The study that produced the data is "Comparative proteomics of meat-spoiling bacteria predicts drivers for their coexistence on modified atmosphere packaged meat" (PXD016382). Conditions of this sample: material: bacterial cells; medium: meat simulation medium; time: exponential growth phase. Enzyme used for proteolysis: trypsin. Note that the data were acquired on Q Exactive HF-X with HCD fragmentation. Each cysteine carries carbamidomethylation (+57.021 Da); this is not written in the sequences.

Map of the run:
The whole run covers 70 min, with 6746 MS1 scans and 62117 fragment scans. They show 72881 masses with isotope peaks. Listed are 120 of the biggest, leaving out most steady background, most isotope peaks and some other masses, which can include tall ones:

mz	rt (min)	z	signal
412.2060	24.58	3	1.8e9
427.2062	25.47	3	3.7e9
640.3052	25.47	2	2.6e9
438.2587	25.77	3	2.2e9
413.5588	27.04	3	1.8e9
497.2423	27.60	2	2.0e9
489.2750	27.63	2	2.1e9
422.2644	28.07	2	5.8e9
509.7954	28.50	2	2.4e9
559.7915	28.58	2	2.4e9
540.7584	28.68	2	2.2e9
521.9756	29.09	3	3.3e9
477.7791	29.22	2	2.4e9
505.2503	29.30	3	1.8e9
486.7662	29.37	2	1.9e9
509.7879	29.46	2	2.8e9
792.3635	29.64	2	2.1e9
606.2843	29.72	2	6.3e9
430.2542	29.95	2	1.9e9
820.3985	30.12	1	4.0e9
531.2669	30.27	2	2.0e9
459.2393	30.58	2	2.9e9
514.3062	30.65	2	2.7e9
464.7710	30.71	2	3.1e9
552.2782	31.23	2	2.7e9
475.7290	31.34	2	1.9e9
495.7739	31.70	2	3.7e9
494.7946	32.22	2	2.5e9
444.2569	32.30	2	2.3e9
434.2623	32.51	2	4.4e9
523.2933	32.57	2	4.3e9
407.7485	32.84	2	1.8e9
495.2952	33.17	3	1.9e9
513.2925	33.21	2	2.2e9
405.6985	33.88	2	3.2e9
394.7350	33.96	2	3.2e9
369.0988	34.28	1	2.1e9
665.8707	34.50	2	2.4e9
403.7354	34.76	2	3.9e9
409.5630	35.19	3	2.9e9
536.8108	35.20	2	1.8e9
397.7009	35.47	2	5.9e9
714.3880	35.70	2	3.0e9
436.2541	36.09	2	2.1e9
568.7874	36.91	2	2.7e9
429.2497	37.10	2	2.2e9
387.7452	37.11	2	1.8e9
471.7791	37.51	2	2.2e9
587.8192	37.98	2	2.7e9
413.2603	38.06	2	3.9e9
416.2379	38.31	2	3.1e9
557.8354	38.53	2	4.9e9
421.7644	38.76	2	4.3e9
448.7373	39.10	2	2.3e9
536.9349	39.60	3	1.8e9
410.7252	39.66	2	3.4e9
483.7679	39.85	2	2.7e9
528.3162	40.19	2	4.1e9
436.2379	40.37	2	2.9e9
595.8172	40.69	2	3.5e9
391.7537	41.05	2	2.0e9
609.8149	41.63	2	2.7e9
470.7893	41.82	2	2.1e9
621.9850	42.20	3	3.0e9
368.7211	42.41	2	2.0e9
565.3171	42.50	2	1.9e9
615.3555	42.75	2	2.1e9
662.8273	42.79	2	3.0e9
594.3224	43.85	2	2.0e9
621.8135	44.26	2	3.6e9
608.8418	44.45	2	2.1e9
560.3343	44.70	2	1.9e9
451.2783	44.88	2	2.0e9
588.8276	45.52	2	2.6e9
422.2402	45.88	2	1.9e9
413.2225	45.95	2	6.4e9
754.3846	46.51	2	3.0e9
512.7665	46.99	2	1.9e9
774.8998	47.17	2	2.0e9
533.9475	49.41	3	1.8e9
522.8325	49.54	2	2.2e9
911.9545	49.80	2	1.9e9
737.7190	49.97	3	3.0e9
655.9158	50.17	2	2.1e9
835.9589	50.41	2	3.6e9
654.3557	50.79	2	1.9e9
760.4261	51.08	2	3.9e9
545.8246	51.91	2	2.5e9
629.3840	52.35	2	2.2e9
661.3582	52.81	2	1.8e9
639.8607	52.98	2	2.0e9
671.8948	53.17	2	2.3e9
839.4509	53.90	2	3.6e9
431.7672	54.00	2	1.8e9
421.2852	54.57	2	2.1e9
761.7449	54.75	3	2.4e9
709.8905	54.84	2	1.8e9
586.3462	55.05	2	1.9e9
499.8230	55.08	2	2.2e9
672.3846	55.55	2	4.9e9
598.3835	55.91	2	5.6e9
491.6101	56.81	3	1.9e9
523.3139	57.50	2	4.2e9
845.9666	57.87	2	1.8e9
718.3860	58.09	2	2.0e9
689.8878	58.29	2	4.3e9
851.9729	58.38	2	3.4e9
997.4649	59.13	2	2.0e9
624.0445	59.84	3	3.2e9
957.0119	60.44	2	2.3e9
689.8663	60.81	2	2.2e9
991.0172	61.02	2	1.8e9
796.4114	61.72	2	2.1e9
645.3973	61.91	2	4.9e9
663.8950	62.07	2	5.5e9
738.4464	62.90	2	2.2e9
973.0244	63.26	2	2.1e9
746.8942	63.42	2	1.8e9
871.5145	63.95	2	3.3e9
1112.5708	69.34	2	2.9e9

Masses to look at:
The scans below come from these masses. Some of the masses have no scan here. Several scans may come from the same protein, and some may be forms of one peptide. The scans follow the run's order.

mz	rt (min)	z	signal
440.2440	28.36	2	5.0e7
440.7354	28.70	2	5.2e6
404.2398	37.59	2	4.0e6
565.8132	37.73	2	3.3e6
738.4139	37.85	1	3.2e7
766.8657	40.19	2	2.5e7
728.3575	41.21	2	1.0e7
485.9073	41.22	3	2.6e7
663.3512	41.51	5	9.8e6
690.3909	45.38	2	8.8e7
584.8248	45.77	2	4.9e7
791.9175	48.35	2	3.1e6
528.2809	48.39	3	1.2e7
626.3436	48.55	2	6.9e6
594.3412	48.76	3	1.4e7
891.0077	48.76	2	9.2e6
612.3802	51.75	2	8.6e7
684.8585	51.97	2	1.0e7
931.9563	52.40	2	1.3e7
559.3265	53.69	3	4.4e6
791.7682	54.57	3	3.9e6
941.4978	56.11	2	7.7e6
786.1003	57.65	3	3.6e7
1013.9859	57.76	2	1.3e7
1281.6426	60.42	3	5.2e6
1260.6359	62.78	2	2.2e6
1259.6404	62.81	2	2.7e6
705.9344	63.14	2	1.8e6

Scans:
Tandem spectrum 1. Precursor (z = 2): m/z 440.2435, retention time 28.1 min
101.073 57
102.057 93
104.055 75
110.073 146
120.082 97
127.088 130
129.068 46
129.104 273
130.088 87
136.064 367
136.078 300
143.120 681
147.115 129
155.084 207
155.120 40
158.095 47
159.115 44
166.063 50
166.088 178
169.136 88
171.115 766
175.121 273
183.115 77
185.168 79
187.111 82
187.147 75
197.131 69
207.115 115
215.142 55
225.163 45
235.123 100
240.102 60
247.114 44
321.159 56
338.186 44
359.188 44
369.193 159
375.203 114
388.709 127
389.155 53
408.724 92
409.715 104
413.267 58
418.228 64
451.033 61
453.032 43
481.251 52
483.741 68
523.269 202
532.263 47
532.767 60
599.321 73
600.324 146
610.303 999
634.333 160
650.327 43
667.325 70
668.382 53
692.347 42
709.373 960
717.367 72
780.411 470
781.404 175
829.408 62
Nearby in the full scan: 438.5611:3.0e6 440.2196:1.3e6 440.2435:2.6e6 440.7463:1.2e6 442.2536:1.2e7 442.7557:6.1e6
Candidate: VAVSNAYR 99%
Protein: GNAT family N-acetyltransferase (CKN69_08095, A0A5F0MEF1)
Fragment assignments: 136.078 -> imm(Y), 143.120 -> a_2, 158.095 -> y_1-NH3, 159.115 -> VS-CO internal, 171.115 -> b_2, 175.121 -> y_1, 187.111 -> VS internal, 321.159 -> y_2-NH3, 338.186 -> y_2, 523.269 -> y_4, 610.303 -> y_5, 692.347 -> y_6-NH3, 709.373 -> y_6, 780.411 -> y_7

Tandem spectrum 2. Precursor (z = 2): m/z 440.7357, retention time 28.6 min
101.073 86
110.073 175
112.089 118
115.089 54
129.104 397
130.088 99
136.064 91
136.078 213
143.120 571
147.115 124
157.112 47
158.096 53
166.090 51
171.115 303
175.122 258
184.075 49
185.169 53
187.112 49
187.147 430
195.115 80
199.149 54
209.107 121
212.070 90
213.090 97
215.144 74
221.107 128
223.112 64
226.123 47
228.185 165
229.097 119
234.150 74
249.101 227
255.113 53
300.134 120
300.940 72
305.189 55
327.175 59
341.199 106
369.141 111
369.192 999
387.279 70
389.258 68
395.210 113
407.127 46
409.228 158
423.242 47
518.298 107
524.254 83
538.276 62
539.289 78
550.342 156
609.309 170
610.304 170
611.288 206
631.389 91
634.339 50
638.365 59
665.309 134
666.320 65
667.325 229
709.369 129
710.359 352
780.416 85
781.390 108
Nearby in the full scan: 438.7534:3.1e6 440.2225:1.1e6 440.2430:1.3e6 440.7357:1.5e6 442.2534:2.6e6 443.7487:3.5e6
Compared with scan 1, this peptide measures about 0.98 Da heavier. Recurring here: scan 1's b_2 and y_1. Moved by the same mass: scan 1's y_4 to 524.254, y_5 to 611.288, y_6 to 710.359, y_7 to 781.390.
Candidate: VAVSN[Deamidated]AYR 99%
Protein: GNAT family N-acetyltransferase (CKN69_08095, A0A5F0MEF1)
Fragment assignments: 112.089 -> imm(R-NH3), 136.078 -> imm(Y), 143.120 -> a_2, 157.112 -> y_1-H2O, 158.096 -> y_1-NH3, 171.115 -> b_2, 175.122 -> y_1, 409.228 -> y_3, 524.254 -> y_4, 611.288 -> y_5, 710.359 -> y_6, 781.390 -> y_7

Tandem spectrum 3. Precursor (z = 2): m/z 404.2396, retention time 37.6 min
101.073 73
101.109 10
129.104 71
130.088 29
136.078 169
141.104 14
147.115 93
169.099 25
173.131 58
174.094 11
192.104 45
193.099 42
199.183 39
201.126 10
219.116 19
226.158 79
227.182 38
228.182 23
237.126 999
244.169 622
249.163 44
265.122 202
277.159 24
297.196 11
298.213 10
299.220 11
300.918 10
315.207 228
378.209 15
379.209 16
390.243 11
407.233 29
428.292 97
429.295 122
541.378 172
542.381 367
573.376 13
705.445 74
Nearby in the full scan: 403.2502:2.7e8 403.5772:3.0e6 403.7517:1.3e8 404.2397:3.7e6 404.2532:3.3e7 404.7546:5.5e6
Candidate: no peptide assigned

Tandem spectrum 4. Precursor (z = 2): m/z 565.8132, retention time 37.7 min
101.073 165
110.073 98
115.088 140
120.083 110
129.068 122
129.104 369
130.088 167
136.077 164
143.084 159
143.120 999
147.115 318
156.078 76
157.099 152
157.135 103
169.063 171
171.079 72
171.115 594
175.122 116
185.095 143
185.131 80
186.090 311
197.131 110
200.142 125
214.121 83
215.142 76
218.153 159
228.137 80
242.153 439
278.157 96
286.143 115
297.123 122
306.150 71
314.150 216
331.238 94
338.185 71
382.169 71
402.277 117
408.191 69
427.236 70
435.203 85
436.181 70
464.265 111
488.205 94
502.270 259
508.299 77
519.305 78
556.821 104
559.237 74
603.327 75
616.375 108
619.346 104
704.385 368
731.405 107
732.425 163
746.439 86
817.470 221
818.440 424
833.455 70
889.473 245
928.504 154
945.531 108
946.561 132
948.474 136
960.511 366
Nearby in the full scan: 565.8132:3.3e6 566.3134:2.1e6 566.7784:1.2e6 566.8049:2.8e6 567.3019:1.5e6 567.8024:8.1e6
Candidate: GQQLGQQLMK 99%
Protein: GNAT family N-acetyltransferase (CKN69_08095, A0A5F0MEF1)
Fragment assignments: 101.073 -> imm(Q), 129.104 -> y_1-H2O, 130.088 -> y_1-NH3, 147.115 -> y_1, 169.063 -> b_2-NH3, 186.090 -> b_2, 278.157 -> y_2, 297.123 -> b_3-NH3, 314.150 -> b_3, 427.236 -> b_4, 519.305 -> y_4, 704.385 -> y_6, 817.470 -> y_7, 928.504 -> y_8-NH3, 945.531 -> y_8

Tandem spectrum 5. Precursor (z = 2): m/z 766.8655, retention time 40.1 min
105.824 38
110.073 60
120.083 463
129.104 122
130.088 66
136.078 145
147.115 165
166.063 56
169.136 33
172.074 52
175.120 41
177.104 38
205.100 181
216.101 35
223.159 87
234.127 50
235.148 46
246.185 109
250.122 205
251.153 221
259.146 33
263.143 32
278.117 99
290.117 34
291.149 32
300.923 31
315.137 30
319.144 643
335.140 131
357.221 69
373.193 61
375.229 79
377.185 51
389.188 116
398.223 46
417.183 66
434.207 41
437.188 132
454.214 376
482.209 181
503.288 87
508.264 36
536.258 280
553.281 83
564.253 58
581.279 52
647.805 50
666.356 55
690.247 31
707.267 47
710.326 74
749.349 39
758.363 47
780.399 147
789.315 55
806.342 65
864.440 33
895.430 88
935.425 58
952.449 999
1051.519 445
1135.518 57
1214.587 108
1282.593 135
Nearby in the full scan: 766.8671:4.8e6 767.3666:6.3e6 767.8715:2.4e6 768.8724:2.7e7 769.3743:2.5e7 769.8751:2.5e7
Candidate: FGNYVGDNYQEVK 99%
Protein: non-specific serine/threonine protein kinase (CKN69_10845, A0A7Z8G4C4)
Fragment assignments: 120.083 -> imm(F), 129.104 -> y_1-H2O, 130.088 -> y_1-NH3, 136.078 -> imm(Y), 147.115 -> y_1, 172.074 -> GN internal, 177.104 -> a_2, 205.100 -> b_2, 235.148 -> YV-CO internal, 246.185 -> y_2, 250.122 -> NY-CO internal, 263.143 -> YV internal, 278.117 -> NY internal, 291.149 -> a_3, 319.144 -> b_3, 335.140 -> GNY internal, 357.221 -> y_3-H2O, 375.229 -> y_3, 377.185 -> NYV internal, 434.207 -> GNYV internal, 454.214 -> a_4, 482.209 -> b_4, 503.288 -> y_4, 553.281 -> a_5, 564.253 -> b_5-NH3, 581.279 -> b_5, 666.356 -> y_5, 780.399 -> y_6, 895.430 -> y_7, 935.425 -> y_8-NH3, 952.449 -> y_8, 1051.519 -> y_9, 1214.587 -> y_10

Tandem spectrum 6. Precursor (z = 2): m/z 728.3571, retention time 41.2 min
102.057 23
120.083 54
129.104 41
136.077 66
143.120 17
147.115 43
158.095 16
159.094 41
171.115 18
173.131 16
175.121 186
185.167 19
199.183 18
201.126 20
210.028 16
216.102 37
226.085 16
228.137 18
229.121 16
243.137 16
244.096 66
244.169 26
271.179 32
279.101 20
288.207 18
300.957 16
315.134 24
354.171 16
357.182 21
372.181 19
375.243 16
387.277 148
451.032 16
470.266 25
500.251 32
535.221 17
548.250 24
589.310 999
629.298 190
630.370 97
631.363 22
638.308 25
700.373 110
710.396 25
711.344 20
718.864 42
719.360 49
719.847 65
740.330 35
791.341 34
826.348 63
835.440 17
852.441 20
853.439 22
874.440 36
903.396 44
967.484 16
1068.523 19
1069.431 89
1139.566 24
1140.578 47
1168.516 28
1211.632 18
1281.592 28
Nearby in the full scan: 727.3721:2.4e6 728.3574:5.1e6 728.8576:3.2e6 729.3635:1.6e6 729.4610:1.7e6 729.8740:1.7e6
Candidate: YDFREDQDVIR 99%
Protein: non-specific serine/threonine protein kinase (CKN69_10845, A0A7Z8G4C4)
Fragment assignments: 102.057 -> imm(E), 120.083 -> imm(F), 136.077 -> imm(Y), 158.095 -> y_1-NH3, 175.121 -> y_1, 216.102 -> DQ-CO internal, 244.096 -> DQ internal, 271.179 -> y_2-NH3, 279.101 -> b_2, 288.207 -> y_2, 387.277 -> y_3, 535.221 -> b_8^2+, 548.250 -> DFRE internal, 589.310 -> y_9^2+, 630.370 -> y_5, 638.308 -> y_10-NH3^2+, 719.847 -> p-NH3^2+, 826.348 -> b_6, 874.440 -> y_7, 1069.431 -> b_8, 1168.516 -> b_9, 1281.592 -> b_10

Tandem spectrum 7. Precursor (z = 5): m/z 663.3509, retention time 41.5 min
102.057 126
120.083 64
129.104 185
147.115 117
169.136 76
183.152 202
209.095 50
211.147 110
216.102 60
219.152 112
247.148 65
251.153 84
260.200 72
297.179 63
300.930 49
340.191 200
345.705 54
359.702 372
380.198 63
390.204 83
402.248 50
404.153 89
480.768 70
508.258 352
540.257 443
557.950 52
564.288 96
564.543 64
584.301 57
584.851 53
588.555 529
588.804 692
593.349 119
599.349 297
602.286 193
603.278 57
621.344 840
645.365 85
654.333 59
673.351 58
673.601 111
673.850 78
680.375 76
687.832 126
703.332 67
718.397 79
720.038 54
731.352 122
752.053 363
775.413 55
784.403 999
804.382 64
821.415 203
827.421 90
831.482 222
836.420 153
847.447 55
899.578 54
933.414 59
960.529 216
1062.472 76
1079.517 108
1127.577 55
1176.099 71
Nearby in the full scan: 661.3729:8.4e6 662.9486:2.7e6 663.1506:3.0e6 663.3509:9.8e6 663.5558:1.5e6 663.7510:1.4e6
Candidate: IHEQLPIEPPVEEKPISPSKEETTPDNEK as its M+2 isotope 99%
Protein: non-specific serine/threonine protein kinase (CKN69_10845, A0A7Z8G4C4)
Fragment assignments: 102.057 -> imm(E), 129.104 -> y_1-H2O, 147.115 -> y_1, 183.152 -> LP-CO internal, 211.147 -> LP internal, 251.153 -> b_2, 340.191 -> PIE internal, 359.702 -> b_6^2+, 380.198 -> b_3, 390.204 -> y_3, 480.768 -> b_8^2+, 508.258 -> b_4, 557.950 -> y_15^3+, 593.349 -> a_5, 602.286 -> y_5, 621.344 -> b_5, 680.375 -> PPVEEK internal, 687.832 -> y_12^2+, 703.332 -> y_6, 718.397 -> b_6, 731.352 -> y_13^2+, 752.053 -> y_20^3+, 784.403 -> y_21^3+, 804.382 -> y_7, 827.421 -> y_22^3+, 831.482 -> b_7, 836.420 -> y_15^2+, 960.529 -> b_8, 1062.472 -> y_9, 1127.577 -> y_20^2+, 1176.099 -> y_21^2+

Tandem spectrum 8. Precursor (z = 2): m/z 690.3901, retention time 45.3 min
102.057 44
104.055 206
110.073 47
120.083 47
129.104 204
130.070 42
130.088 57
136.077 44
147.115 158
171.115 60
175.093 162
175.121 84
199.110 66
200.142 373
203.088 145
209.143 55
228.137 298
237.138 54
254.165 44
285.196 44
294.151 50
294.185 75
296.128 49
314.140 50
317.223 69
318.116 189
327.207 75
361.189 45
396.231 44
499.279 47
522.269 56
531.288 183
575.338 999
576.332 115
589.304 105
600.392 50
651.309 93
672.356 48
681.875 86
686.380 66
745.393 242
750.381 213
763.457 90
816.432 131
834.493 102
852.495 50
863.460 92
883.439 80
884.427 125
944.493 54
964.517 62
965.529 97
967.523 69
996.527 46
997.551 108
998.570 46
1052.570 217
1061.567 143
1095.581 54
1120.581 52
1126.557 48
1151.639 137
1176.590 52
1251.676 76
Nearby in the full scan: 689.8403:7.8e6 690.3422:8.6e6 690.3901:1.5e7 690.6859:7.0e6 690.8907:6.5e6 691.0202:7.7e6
Candidate: KGVQDYATSLGLK 90%
Protein: non-specific serine/threonine protein kinase (CKN69_10845, A0A7Z8G4C4)
Fragment assignments: 129.104 -> y_1-H2O, 130.088 -> y_1-NH3, 136.077 -> imm(Y), 147.115 -> y_1, 285.196 -> b_3, 317.223 -> y_3, 396.231 -> b_4-NH3, 681.875 -> p-NH3^2+, 852.495 -> y_8, 967.523 -> y_9, 1095.581 -> y_10, 1120.581 -> b_11, 1251.676 -> y_12
Probably co-isolated: MADPTIVEEVM[Oxidation]K/2 at m/z 689.84, with 203.088 -> b_2, 294.151 -> y_2, 318.116 -> b_3, 522.269 -> y_4, 651.309 -> y_5, 750.381 -> y_6, 863.460 -> y_7, 964.517 -> y_8, 1061.567 -> y_9, 1176.590 -> y_10

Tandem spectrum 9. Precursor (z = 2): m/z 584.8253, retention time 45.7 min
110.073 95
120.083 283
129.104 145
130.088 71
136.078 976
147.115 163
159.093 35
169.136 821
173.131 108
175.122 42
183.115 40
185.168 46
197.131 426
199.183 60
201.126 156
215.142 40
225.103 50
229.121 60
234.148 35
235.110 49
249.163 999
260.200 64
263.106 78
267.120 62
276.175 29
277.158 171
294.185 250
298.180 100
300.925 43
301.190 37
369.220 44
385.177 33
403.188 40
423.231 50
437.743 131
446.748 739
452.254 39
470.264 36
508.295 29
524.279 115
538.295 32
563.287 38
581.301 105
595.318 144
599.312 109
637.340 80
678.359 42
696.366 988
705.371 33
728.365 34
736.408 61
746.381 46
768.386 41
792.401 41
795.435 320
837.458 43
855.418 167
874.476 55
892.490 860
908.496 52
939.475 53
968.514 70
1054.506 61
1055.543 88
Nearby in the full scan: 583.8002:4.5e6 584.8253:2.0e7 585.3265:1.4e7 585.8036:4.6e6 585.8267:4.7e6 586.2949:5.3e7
Candidate: LYPVTATEFK 99%
Protein: GNAT family N-acetyltransferase (CKN69_08095, A0A5F0MEF1)
Fragment assignments: 120.083 -> imm(F), 129.104 -> y_1-H2O, 130.088 -> y_1-NH3, 136.078 -> imm(Y), 147.115 -> y_1, 169.136 -> PV-CO internal, 173.131 -> VT-CO internal, 183.115 -> VT-H2O internal, 197.131 -> PV internal, 201.126 -> VT internal, 249.163 -> a_2, 276.175 -> y_2-H2O, 277.158 -> b_2, 294.185 -> y_2, 298.180 -> PVT internal, 369.220 -> PVTA internal, 403.188 -> TATE internal, 423.231 -> y_3, 437.743 -> y_8-H2O^2+, 446.748 -> y_8^2+, 470.264 -> PVTAT internal, 524.279 -> y_4, 595.318 -> y_5, 599.312 -> PVTATE internal, 678.359 -> y_6-H2O, 696.366 -> y_6, 795.435 -> y_7, 874.476 -> y_8-H2O, 892.490 -> y_8
Probably co-isolated: FDATVEVAYR/2 at m/z 585.80, with 175.122 -> y_1, 263.106 -> b_2, 508.295 -> y_4, 637.340 -> y_5, 736.408 -> y_6, 837.458 -> y_7, 908.496 -> y_8

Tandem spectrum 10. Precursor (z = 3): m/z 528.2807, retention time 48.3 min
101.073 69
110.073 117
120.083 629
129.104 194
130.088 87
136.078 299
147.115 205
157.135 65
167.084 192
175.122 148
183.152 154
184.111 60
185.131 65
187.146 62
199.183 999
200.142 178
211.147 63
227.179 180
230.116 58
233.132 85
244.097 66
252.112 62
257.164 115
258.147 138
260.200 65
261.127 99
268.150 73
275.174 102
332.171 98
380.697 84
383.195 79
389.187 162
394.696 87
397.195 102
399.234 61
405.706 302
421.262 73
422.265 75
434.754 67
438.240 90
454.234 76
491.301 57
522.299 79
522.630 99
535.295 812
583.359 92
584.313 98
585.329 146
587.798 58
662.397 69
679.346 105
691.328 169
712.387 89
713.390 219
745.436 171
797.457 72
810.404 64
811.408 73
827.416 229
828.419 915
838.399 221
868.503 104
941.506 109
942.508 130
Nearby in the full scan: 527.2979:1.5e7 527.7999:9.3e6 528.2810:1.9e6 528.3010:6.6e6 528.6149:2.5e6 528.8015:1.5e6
Candidate: YIHNYFPIPYQK 99%
Protein: non-specific serine/threonine protein kinase (CKN69_10845, A0A7Z8G4C4)
Fragment assignments: 101.073 -> imm(Q), 110.073 -> imm(H), 120.083 -> imm(F), 129.104 -> y_1-H2O, 130.088 -> y_1-NH3, 136.078 -> imm(Y), 147.115 -> y_1, 257.164 -> y_2-H2O, 258.147 -> y_2-NH3, 268.150 -> y_4^2+, 275.174 -> y_2, 389.187 -> PYQ internal, 438.240 -> y_3, 535.295 -> y_4, 691.328 -> b_5, 745.436 -> y_6, 810.404 -> a_6, 838.399 -> b_6

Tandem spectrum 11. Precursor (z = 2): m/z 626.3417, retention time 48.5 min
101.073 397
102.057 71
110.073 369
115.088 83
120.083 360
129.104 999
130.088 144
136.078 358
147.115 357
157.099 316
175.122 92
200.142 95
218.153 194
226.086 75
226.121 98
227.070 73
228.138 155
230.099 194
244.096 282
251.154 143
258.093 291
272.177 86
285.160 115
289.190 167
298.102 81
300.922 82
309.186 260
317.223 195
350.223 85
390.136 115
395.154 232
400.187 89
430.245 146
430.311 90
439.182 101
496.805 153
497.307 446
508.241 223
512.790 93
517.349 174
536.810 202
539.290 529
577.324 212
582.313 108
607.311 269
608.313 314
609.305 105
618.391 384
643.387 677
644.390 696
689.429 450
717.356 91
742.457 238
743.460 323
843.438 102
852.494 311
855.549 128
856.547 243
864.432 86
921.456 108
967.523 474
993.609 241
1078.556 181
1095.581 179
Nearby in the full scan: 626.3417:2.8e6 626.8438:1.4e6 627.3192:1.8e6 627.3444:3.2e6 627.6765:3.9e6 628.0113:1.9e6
Against scan 8, the neutral mass is about 128.10 Da lighter. The peaks in common include scan 8's y_1, y_3, y_8, y_9 and y_10. Shifted by that mass: that scan's b_3 to 157.099 (b_2 here).
Candidate: GVQDYATSLGLK 99%
Protein: non-specific serine/threonine protein kinase (CKN69_10845, A0A7Z8G4C4)
Fragment assignments: 101.073 -> imm(Q), 129.104 -> a_2, 130.088 -> y_1-NH3, 136.078 -> imm(Y), 147.115 -> y_1, 157.099 -> b_2, 285.160 -> b_3, 317.223 -> y_3, 400.187 -> b_4, 430.311 -> y_4, 539.290 -> y_10-H2O^2+, 618.391 -> y_6, 689.429 -> y_7, 852.494 -> y_8, 967.523 -> y_9, 1078.556 -> y_10-NH3, 1095.581 -> y_10

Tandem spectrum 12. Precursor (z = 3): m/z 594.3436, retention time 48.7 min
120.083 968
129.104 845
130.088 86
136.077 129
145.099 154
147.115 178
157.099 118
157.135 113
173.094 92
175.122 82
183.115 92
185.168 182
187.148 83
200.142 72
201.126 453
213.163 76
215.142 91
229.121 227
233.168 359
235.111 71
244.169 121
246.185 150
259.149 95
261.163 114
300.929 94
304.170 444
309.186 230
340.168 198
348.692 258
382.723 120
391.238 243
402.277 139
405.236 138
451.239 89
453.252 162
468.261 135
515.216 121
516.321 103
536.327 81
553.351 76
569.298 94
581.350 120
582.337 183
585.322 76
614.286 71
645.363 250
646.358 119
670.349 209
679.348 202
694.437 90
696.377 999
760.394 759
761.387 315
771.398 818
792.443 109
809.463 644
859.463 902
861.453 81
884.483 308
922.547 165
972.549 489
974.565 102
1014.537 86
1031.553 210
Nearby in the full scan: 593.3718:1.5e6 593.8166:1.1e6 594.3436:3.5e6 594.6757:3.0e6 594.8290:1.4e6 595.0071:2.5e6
Candidate: DLKPQNILVDENGVVK 90%
Protein: non-specific serine/threonine protein kinase (CKN69_10845, A0A7Z8G4C4)
Fragment assignments: 129.104 -> y_1-H2O, 130.088 -> y_1-NH3, 147.115 -> y_1, 157.099 -> GV internal, 185.168 -> LV-CO internal, 201.126 -> a_2, 213.163 -> LV internal, 229.121 -> b_2, 246.185 -> y_2, 340.168 -> PQN internal, 348.692 -> b_6^2+, 402.277 -> y_4, 405.236 -> b_7^2+, 453.252 -> PQNI internal, 468.261 -> KPQN internal, 516.321 -> y_5, 582.337 -> b_5, 645.363 -> y_6, 679.348 -> b_6-NH3, 696.377 -> b_6, 760.394 -> y_7, 792.443 -> b_7-NH3, 809.463 -> b_7, 859.463 -> y_8, 922.547 -> b_8, 972.549 -> y_9

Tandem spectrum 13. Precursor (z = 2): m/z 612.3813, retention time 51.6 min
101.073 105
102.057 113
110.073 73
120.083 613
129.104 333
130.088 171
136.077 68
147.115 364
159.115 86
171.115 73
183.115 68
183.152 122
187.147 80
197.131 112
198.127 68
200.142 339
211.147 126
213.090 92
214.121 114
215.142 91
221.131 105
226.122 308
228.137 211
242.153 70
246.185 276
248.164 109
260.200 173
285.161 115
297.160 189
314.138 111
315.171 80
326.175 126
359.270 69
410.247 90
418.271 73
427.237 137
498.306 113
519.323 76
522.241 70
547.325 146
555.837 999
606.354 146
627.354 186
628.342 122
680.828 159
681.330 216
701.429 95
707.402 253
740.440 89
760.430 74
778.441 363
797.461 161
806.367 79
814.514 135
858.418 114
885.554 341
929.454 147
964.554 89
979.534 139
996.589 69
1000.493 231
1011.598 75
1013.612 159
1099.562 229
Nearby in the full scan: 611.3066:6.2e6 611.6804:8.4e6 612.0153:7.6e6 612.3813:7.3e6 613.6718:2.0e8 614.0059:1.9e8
Candidate: IPQALENVVLK 99%
Protein: non-specific serine/threonine protein kinase (CKN69_10845, A0A7Z8G4C4)
Fragment assignments: 101.073 -> imm(Q), 102.057 -> imm(E), 129.104 -> y_1-H2O, 130.088 -> y_1-NH3, 147.115 -> y_1, 183.152 -> a_2, 211.147 -> b_2, 260.200 -> y_2, 297.160 -> PQA internal, 359.270 -> y_3, 410.247 -> b_4, 498.306 -> y_9-H2O^2+, 547.325 -> y_10-NH3^2+, 555.837 -> y_10^2+, 701.429 -> y_6, 814.514 -> y_7, 885.554 -> y_8, 964.554 -> b_9, 996.589 -> y_9-NH3, 1013.612 -> y_9
Probably co-isolated: ANKAELIESVATSTGLTK/3 at m/z 611.68, with 248.164 -> y_2, 418.271 -> y_4, 519.323 -> y_5, 606.354 -> y_6, 627.354 -> b_6, 707.402 -> y_7, 740.440 -> b_7, 778.441 -> y_8

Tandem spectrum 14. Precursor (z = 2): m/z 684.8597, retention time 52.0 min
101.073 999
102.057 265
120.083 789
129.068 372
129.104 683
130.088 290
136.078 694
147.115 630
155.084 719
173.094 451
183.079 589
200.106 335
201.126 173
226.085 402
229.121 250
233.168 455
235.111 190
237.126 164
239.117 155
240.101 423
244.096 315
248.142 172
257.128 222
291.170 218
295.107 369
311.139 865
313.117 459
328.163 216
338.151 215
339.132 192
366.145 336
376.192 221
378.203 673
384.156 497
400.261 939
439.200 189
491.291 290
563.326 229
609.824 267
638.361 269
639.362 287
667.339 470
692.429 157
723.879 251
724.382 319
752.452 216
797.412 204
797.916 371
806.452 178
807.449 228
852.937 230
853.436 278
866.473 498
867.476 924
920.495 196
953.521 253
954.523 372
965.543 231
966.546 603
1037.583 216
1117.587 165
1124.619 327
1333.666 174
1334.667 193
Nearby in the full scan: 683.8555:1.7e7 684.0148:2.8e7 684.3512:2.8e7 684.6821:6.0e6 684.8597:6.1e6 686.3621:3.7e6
Candidate: ENSAVDLFISSGK as its M+2 isotope 99%
Protein: non-specific serine/threonine protein kinase (CKN69_10845, A0A7Z8G4C4)
Fragment assignments: 102.057 -> a_1, 120.083 -> imm(F), 129.104 -> y_1-H2O, 130.088 -> y_1-NH3, 147.115 -> y_1, 226.085 -> b_2-H2O, 244.096 -> b_2, 291.170 -> y_3, 313.117 -> b_3-H2O, 376.192 -> DLF internal, 378.203 -> y_4, 384.156 -> b_4-H2O, 491.291 -> y_5, 638.361 -> y_6, 639.362 -> y_6 13C, 866.473 -> y_8, 867.476 -> y_8 13C, 965.543 -> y_9, 966.546 -> y_9 13C

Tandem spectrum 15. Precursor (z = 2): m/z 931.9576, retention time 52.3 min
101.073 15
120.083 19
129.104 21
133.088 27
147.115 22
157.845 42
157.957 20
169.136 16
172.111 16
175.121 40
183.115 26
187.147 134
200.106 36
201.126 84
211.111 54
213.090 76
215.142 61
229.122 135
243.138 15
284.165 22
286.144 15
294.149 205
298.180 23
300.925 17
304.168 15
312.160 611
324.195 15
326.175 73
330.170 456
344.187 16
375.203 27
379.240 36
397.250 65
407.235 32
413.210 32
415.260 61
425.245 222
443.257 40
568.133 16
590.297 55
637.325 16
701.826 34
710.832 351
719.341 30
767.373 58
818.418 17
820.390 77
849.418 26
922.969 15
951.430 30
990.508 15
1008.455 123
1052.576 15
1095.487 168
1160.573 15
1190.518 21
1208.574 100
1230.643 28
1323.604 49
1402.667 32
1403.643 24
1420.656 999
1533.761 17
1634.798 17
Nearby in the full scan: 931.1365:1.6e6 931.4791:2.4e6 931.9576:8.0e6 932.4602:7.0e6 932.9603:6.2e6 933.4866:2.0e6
Candidate: EVTIPDLSGMTESQAER 99%
Protein: non-specific serine/threonine protein kinase (CKN69_10845, A0A7Z8G4C4)
Fragment assignments: 101.073 -> imm(Q), 172.111 -> QA-CO internal, 175.121 -> y_1, 187.147 -> TI-CO internal, 200.106 -> QA internal, 201.126 -> a_2, 211.111 -> b_2-H2O, 213.090 -> PD internal, 215.142 -> TI internal, 229.122 -> b_2, 304.168 -> y_2, 312.160 -> b_3-H2O, 326.175 -> IPD internal, 330.170 -> b_3, 375.203 -> y_3, 413.210 -> PDLS internal, 415.260 -> a_4, 425.245 -> b_4-H2O, 443.257 -> b_4, 590.297 -> y_5, 637.325 -> b_6-H2O, 701.826 -> y_13-H2O^2+, 710.832 -> y_13^2+, 719.341 -> y_6, 767.373 -> y_14^2+, 820.390 -> y_7, 951.430 -> y_8, 1008.455 -> y_9, 1095.487 -> y_10, 1208.574 -> y_11, 1323.604 -> y_12, 1420.656 -> y_13, 1634.798 -> y_15

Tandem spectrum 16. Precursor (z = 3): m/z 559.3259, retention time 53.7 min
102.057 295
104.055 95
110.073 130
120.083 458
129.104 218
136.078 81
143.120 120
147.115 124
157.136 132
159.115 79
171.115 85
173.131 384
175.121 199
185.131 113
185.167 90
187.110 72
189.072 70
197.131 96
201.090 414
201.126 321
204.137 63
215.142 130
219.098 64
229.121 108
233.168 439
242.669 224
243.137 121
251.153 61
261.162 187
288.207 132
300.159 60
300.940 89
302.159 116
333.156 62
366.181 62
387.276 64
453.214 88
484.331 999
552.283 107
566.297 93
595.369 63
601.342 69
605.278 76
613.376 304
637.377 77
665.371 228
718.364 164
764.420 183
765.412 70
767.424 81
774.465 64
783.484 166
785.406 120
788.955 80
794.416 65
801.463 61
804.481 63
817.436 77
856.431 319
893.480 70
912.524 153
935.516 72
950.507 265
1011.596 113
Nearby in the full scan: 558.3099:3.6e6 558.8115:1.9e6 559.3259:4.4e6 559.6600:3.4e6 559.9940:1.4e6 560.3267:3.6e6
Candidate: VSDLHLVEGIEPVLR 99%
Protein: Type IV pili twitching motility protein PilT (CKN69_06320, A0A7Z8CZG0)
Fragment assignments: 102.057 -> imm(E), 110.073 -> imm(H), 159.115 -> a_2, 175.121 -> y_1, 187.110 -> b_2, 242.669 -> y_4^2+, 288.207 -> y_2, 300.159 -> EGI internal, 366.181 -> DLH internal, 387.276 -> y_3, 453.214 -> SDLH internal, 484.331 -> y_4, 552.283 -> b_5, 595.369 -> y_5-H2O, 613.376 -> y_5, 637.377 -> a_6, 665.371 -> b_6, 783.484 -> y_7, 788.955 -> y_14^2+, 893.480 -> b_8, 912.524 -> y_8, 950.507 -> b_9, 1011.596 -> y_9

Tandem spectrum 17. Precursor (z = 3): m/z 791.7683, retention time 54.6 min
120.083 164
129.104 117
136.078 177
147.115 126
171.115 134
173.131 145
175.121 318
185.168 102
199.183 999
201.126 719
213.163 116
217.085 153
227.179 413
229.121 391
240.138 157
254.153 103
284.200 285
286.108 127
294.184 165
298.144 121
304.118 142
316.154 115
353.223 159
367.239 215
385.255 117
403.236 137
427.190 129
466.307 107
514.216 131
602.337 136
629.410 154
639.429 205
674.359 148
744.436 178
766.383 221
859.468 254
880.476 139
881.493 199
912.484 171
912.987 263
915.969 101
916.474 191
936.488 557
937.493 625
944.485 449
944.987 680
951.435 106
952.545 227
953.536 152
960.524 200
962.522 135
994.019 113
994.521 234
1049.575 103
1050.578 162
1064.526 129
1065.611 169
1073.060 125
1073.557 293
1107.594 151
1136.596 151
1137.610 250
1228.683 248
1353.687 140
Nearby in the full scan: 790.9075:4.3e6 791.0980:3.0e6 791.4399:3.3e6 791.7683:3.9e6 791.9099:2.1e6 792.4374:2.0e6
Candidate: IIGTVGGGGM[Oxidation]ANVYLAHDLILDR as its M+2 isotope 99%
Protein: non-specific serine/threonine protein kinase (CKN69_10845, A0A7Z8G4C4)
Fragment assignments: 136.078 -> imm(Y), 175.121 -> y_1, 199.183 -> a_2, 227.179 -> b_2, 284.200 -> b_3, 367.239 -> b_4-H2O, 385.255 -> b_4, 403.236 -> y_3, 466.307 -> b_5-H2O, 629.410 -> y_5, 744.436 -> y_6, 881.493 -> y_7, 912.484 -> y_18-CH4SO^2+, 912.987 -> y_18-CH4SO^2+ 13C, 915.969 -> y_17^2+, 916.474 -> y_17^2+ 13C, 944.485 -> y_18^2+, 944.987 -> y_18^2+ 13C, 952.545 -> y_8, 994.019 -> y_19^2+, 994.521 -> y_19^2+ 13C, 1065.611 -> y_9, 1073.060 -> y_21^2+, 1073.557 -> y_21^2+ 13C, 1228.683 -> y_10

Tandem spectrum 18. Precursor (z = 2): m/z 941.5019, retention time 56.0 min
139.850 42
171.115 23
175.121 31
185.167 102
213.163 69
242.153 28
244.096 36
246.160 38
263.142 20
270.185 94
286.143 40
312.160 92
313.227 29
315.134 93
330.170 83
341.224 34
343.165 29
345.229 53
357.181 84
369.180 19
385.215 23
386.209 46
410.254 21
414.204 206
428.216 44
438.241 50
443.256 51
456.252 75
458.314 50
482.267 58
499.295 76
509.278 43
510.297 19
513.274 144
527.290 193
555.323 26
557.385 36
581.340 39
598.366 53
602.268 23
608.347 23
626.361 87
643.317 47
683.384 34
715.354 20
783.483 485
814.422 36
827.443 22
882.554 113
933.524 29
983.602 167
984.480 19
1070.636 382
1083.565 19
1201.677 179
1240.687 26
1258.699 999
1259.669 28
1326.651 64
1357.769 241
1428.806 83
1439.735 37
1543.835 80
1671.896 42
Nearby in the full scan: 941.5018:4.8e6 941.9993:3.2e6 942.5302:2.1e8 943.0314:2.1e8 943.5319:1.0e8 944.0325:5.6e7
Candidate: DTLILGAQDQAIGFYEK 90%
Protein: GNAT family N-acetyltransferase (CKN69_08095, A0A5F0MEF1)
Fragment assignments: 312.160 -> b_3-H2O, 330.170 -> b_3, 443.256 -> b_4, 643.317 -> y_5, 827.443 -> y_7, 1326.651 -> y_12, 1439.735 -> y_13

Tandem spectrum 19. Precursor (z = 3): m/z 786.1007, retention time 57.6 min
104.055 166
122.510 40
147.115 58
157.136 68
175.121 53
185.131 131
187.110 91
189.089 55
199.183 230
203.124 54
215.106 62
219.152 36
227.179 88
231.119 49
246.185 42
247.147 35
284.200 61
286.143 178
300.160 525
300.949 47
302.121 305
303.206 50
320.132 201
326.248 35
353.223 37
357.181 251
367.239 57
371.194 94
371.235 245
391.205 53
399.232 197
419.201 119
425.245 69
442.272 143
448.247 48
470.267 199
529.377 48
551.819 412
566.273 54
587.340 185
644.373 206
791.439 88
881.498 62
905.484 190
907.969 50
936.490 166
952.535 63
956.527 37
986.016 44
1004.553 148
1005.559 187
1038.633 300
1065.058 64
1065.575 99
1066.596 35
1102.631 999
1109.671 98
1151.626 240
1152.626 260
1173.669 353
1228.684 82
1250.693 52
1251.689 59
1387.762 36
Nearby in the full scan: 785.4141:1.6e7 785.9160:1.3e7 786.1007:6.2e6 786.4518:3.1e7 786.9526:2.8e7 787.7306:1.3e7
Candidate: IIGTVGGGGMANVYLAHDLILDR as its M+1 isotope 90%
Protein: non-specific serine/threonine protein kinase (CKN69_10845, A0A7Z8G4C4)
Fragment assignments: 104.055 -> imm(M), 175.121 -> y_1, 199.183 -> a_2, 227.179 -> b_2, 284.200 -> b_3, 367.239 -> b_4-H2O, 881.498 -> y_7, 907.969 -> y_17^2+, 936.490 -> y_18^2+, 952.535 -> y_8, 986.016 -> y_19^2+, 1065.058 -> y_21^2+, 1228.684 -> y_10

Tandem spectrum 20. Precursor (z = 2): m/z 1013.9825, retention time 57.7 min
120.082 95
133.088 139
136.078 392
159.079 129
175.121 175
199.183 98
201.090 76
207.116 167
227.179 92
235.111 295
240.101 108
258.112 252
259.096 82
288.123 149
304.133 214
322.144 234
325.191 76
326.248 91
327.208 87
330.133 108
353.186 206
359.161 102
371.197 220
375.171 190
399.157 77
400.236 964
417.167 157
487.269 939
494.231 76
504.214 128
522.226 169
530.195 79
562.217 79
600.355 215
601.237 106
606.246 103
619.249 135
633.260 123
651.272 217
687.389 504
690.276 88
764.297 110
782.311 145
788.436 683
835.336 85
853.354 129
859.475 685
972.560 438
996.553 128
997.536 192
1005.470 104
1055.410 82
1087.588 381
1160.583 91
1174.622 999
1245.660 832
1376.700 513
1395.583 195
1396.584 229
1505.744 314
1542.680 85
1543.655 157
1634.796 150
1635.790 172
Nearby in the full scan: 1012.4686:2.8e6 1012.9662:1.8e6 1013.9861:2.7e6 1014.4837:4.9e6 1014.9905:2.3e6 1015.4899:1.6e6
Candidate: YASAEEMASDLATSLSPQR 99%
Protein: non-specific serine/threonine protein kinase (CKN69_10845, A0A7Z8G4C4)
Fragment assignments: 136.078 -> imm(Y), 159.079 -> AS internal, 175.121 -> y_1, 201.090 -> AE internal, 207.116 -> a_2, 235.111 -> b_2, 259.096 -> EE internal, 288.123 -> SAE internal, 304.133 -> b_3-H2O, 322.144 -> b_3, 330.133 -> AEE internal, 359.161 -> ASAE internal, 375.171 -> b_4-H2O, 400.236 -> y_3, 417.167 -> SAEE internal, 487.269 -> y_4, 494.231 -> a_5, 504.214 -> b_5-H2O, 522.226 -> b_5, 600.355 -> y_5, 633.260 -> b_6-H2O, 651.272 -> b_6, 687.389 -> y_6, 764.297 -> b_7-H2O, 782.311 -> b_7, 788.436 -> y_7, 835.336 -> b_8-H2O, 853.354 -> b_8, 859.475 -> y_8, 972.560 -> y_9, 1005.470 -> p-NH3^2+, 1055.410 -> b_10, 1087.588 -> y_10, 1174.622 -> y_11, 1245.660 -> y_12, 1376.700 -> y_13, 1505.744 -> y_14, 1634.796 -> y_15, 1635.790 -> y_15 13C

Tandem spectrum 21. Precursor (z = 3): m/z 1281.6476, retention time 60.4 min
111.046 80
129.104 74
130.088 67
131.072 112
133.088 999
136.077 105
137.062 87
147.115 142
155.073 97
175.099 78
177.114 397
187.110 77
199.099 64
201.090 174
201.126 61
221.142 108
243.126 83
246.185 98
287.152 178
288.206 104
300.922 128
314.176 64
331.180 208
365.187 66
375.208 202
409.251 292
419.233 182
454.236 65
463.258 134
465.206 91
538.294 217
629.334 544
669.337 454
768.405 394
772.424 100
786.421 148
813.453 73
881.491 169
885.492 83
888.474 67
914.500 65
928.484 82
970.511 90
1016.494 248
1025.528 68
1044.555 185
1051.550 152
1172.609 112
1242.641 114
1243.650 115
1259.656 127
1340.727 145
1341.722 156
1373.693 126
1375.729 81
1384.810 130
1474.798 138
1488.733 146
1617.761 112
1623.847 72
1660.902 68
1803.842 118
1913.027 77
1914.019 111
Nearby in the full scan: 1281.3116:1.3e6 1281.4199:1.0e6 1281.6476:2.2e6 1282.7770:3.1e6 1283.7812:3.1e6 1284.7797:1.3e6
Candidate: EALSATELVHPNIVSVYDVGEEDNSQYIVMEYVK as its M+2 isotope 99%
Protein: non-specific serine/threonine protein kinase (CKN69_10845, A0A7Z8G4C4)
Fragment assignments: 129.104 -> y_1-H2O, 130.088 -> y_1-NH3, 136.077 -> imm(Y), 147.115 -> y_1, 201.090 -> b_2, 246.185 -> y_2, 314.176 -> b_3, 409.251 -> y_3, 454.236 -> b_5-H2O, 465.206 -> SVYD internal, 538.294 -> y_4, 669.337 -> y_5, 768.405 -> y_6, 772.424 -> b_15-H2O^2+, 881.491 -> y_7, 914.500 -> b_9, 1044.555 -> y_8, 1051.550 -> b_10, 1172.609 -> y_9, 1242.641 -> y_10-NH3, 1243.650 -> y_10-NH3 13C, 1259.656 -> y_10, 1373.693 -> y_11, 1375.729 -> b_13, 1474.798 -> b_14, 1488.733 -> y_12, 1617.761 -> y_13, 1660.902 -> b_16, 1803.842 -> y_15

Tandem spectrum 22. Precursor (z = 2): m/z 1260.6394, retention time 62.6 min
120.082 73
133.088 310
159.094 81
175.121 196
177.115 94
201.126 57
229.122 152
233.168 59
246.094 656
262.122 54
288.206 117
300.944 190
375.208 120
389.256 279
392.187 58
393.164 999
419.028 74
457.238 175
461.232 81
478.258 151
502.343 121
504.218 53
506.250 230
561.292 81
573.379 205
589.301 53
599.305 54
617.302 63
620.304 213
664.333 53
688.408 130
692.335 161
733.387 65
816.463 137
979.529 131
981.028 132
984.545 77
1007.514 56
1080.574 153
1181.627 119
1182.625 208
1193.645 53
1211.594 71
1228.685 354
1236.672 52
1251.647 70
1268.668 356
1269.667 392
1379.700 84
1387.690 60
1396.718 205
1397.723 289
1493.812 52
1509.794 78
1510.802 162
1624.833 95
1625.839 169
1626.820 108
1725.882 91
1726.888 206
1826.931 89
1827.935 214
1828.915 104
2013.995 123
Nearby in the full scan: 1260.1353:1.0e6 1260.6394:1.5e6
Candidate: MNFIWTTDLQSTTYQDALTIR as its M+2 isotope 90%; alternatively MNFIWTTDLQ[Deamidated]STTYQDALTIR as its M+1 isotope 5%
Protein: a variant or close relative of GNAT family N-acetyltransferase (CKN69_08095, A0A5F0MEF1)
Fragment assignments for the first candidate: 120.082 -> imm(F), 159.094 -> imm(W), 175.121 -> y_1, 201.126 -> DL-CO internal, 229.122 -> DL internal, 246.094 -> b_2, 262.122 -> NF internal, 288.206 -> y_2, 375.208 -> NFI internal, 389.256 -> y_3, 393.164 -> b_3, 478.258 -> a_4, 502.343 -> y_4, 504.218 -> WTTD internal, 506.250 -> b_4, 561.292 -> NFIW internal, 573.379 -> y_5, 664.333 -> a_5, 688.408 -> y_6, 692.335 -> b_5, 816.463 -> y_7, 979.529 -> y_8, 1080.574 -> y_9, 1181.627 -> y_10, 1182.625 -> y_10 13C, 1251.647 -> y_11-NH3, 1268.668 -> y_11, 1269.667 -> y_11 13C, 1379.700 -> y_12-NH3, 1396.718 -> y_12, 1397.723 -> y_12 13C, 1509.794 -> y_13, 1510.802 -> y_13 13C, 1624.833 -> y_14, 1625.839 -> y_14 13C, 1725.882 -> y_15, 1726.888 -> y_15 13C, 1826.931 -> y_16, 1827.935 -> y_16 13C

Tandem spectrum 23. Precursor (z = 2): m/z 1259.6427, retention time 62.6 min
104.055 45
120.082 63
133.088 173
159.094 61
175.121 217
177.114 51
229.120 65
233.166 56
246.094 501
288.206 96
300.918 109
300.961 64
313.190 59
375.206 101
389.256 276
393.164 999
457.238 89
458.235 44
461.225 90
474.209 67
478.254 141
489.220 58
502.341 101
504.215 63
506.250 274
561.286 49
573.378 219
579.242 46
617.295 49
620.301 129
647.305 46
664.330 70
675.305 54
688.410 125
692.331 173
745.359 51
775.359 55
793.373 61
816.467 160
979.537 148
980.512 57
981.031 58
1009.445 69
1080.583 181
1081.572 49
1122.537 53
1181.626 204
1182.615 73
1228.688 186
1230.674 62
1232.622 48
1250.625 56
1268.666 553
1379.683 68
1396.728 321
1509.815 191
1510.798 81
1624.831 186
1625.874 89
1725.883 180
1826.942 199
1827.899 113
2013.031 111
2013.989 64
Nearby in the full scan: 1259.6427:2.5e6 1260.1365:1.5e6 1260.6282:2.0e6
Candidate: MNFIWTTDLQSTTYQDALTIR 90%
Protein: a variant or close relative of GNAT family N-acetyltransferase (CKN69_08095, A0A5F0MEF1)
Fragment assignments: 104.055 -> imm(M), 120.082 -> imm(F), 159.094 -> imm(W), 175.121 -> y_1, 229.120 -> DL internal, 246.094 -> b_2, 288.206 -> y_2, 375.206 -> NFI internal, 389.256 -> y_3, 393.164 -> b_3, 478.254 -> a_4, 489.220 -> b_4-NH3, 502.341 -> y_4, 504.215 -> WTTD internal, 506.250 -> b_4, 561.286 -> NFIW internal, 573.378 -> y_5, 675.305 -> b_5-NH3, 688.410 -> y_6, 692.331 -> b_5, 775.359 -> b_6-H2O, 793.373 -> b_6, 816.467 -> y_7, 979.537 -> y_8, 1009.445 -> b_8, 1080.583 -> y_9, 1122.537 -> b_9, 1181.626 -> y_10, 1250.625 -> p-H2O^2+, 1268.666 -> y_11, 1379.683 -> y_12-NH3, 1396.728 -> y_12, 1509.815 -> y_13, 1624.831 -> y_14, 1725.883 -> y_15, 1826.942 -> y_16, 2013.031 -> y_17

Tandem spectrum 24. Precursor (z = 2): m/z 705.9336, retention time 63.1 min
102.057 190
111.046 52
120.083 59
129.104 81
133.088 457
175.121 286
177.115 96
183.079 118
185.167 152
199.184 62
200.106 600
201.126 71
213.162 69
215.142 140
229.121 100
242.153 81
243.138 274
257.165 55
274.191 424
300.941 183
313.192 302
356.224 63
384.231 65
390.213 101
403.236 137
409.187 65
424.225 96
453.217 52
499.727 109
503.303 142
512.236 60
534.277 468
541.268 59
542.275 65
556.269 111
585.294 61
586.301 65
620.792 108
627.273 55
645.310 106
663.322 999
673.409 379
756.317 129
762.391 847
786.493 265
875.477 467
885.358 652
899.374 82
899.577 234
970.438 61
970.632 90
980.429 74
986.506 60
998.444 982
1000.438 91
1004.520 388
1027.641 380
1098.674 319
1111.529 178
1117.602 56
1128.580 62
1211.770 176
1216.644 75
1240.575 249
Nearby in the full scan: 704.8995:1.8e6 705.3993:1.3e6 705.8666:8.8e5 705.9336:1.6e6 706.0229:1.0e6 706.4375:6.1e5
Candidate: AQLAGALLGILSQR 99%
Protein: Type IV pili twitching motility protein PilT (CKN69_06320, A0A7Z8CZG0)
Fragment assignments: 175.121 -> y_1, 183.079 -> b_2-NH3, 200.106 -> b_2, 242.153 -> LAG internal, 313.192 -> b_3, 384.231 -> b_4, 390.213 -> y_3, 424.225 -> b_5-NH3, 503.303 -> y_4, 673.409 -> y_6, 786.493 -> y_7, 899.577 -> y_8, 1027.641 -> y_10, 1098.674 -> y_11, 1211.770 -> y_12

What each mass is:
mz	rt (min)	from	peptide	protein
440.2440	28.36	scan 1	VAVSNAYR	GNAT family N-acetyltransferase (A0A5F0MEF1)
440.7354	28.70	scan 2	VAVSN[Deamidated]AYR	GNAT family N-acetyltransferase (A0A5F0MEF1)
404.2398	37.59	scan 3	no label	-
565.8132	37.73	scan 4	GQQLGQQLMK	GNAT family N-acetyltransferase (A0A5F0MEF1)
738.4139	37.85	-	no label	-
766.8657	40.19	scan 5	FGNYVGDNYQEVK	non-specific serine/threonine protein kinase (A0A7Z8G4C4)
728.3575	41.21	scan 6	YDFREDQDVIR	non-specific serine/threonine protein kinase (A0A7Z8G4C4)
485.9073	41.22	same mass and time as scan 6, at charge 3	YDFREDQDVIR	non-specific serine/threonine protein kinase (A0A7Z8G4C4)
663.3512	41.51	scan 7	IHEQLPIEPPVEEKPISPSKEETTPDNEK as its M+2 isotope	non-specific serine/threonine protein kinase (A0A7Z8G4C4)
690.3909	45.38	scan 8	KGVQDYATSLGLK	non-specific serine/threonine protein kinase (A0A7Z8G4C4)
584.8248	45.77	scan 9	LYPVTATEFK	GNAT family N-acetyltransferase (A0A5F0MEF1)
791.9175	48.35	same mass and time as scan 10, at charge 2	YIHNYFPIPYQK	non-specific serine/threonine protein kinase (A0A7Z8G4C4)
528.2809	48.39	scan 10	YIHNYFPIPYQK	non-specific serine/threonine protein kinase (A0A7Z8G4C4)
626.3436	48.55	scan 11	GVQDYATSLGLK	non-specific serine/threonine protein kinase (A0A7Z8G4C4)
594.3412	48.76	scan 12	DLKPQNILVDENGVVK	non-specific serine/threonine protein kinase (A0A7Z8G4C4)
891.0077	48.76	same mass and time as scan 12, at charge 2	DLKPQNILVDENGVVK	non-specific serine/threonine protein kinase (A0A7Z8G4C4)
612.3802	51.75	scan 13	IPQALENVVLK	non-specific serine/threonine protein kinase (A0A7Z8G4C4)
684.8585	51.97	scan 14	ENSAVDLFISSGK as its M+2 isotope	non-specific serine/threonine protein kinase (A0A7Z8G4C4)
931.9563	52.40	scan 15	EVTIPDLSGMTESQAER	non-specific serine/threonine protein kinase (A0A7Z8G4C4)
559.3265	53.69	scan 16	VSDLHLVEGIEPVLR	Type IV pili twitching motility protein PilT (A0A7Z8CZG0)
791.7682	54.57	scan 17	IIGTVGGGGM[Oxidation]ANVYLAHDLILDR as its M+2 isotope	non-specific serine/threonine protein kinase (A0A7Z8G4C4)
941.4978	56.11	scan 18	DTLILGAQDQAIGFYEK	GNAT family N-acetyltransferase (A0A5F0MEF1)
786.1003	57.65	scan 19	IIGTVGGGGMANVYLAHDLILDR as its M+1 isotope	non-specific serine/threonine protein kinase (A0A7Z8G4C4)
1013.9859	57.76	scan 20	YASAEEMASDLATSLSPQR	non-specific serine/threonine protein kinase (A0A7Z8G4C4)
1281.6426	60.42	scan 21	EALSATELVHPNIVSVYDVGEEDNSQYIVMEYVK as its M+2 isotope	non-specific serine/threonine protein kinase (A0A7Z8G4C4)
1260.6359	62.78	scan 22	MNFIWTTDLQSTTYQDALTIR as its M+2 isotope	a variant or close relative of GNAT family N-acetyltransferase (A0A5F0MEF1)
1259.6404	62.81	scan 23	MNFIWTTDLQSTTYQDALTIR	a variant or close relative of GNAT family N-acetyltransferase (A0A5F0MEF1)
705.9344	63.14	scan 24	AQLAGALLGILSQR	Type IV pili twitching motility protein PilT (A0A7Z8CZG0)

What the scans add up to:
- Scans 1, 2, 4, 9, 18, 22 and 23: 5 peptides of GNAT family N-acetyltransferase (CKN69_08095, A0A5F0MEF1) or of its close relatives.
- Scans 5, 6, 7, 8, 10, 11, 12, 13, 14, 15, 17, 19, 20 and 21: 13 peptides of non-specific serine/threonine protein kinase (CKN69_10845, A0A7Z8G4C4). These scans cover residues 13-35, 44-54, 59-92, 99-110, 134-149, 237-247, 257-275, 292-320, 355-371, 409-421, 426-438 and 503-515 of its 666 residues.
- Scans 16 and 24: 2 peptides of Type IV pili twitching motility protein PilT (CKN69_06320, A0A7Z8CZG0). These scans cover residues 86-100 and 326-339 of its 417 residues.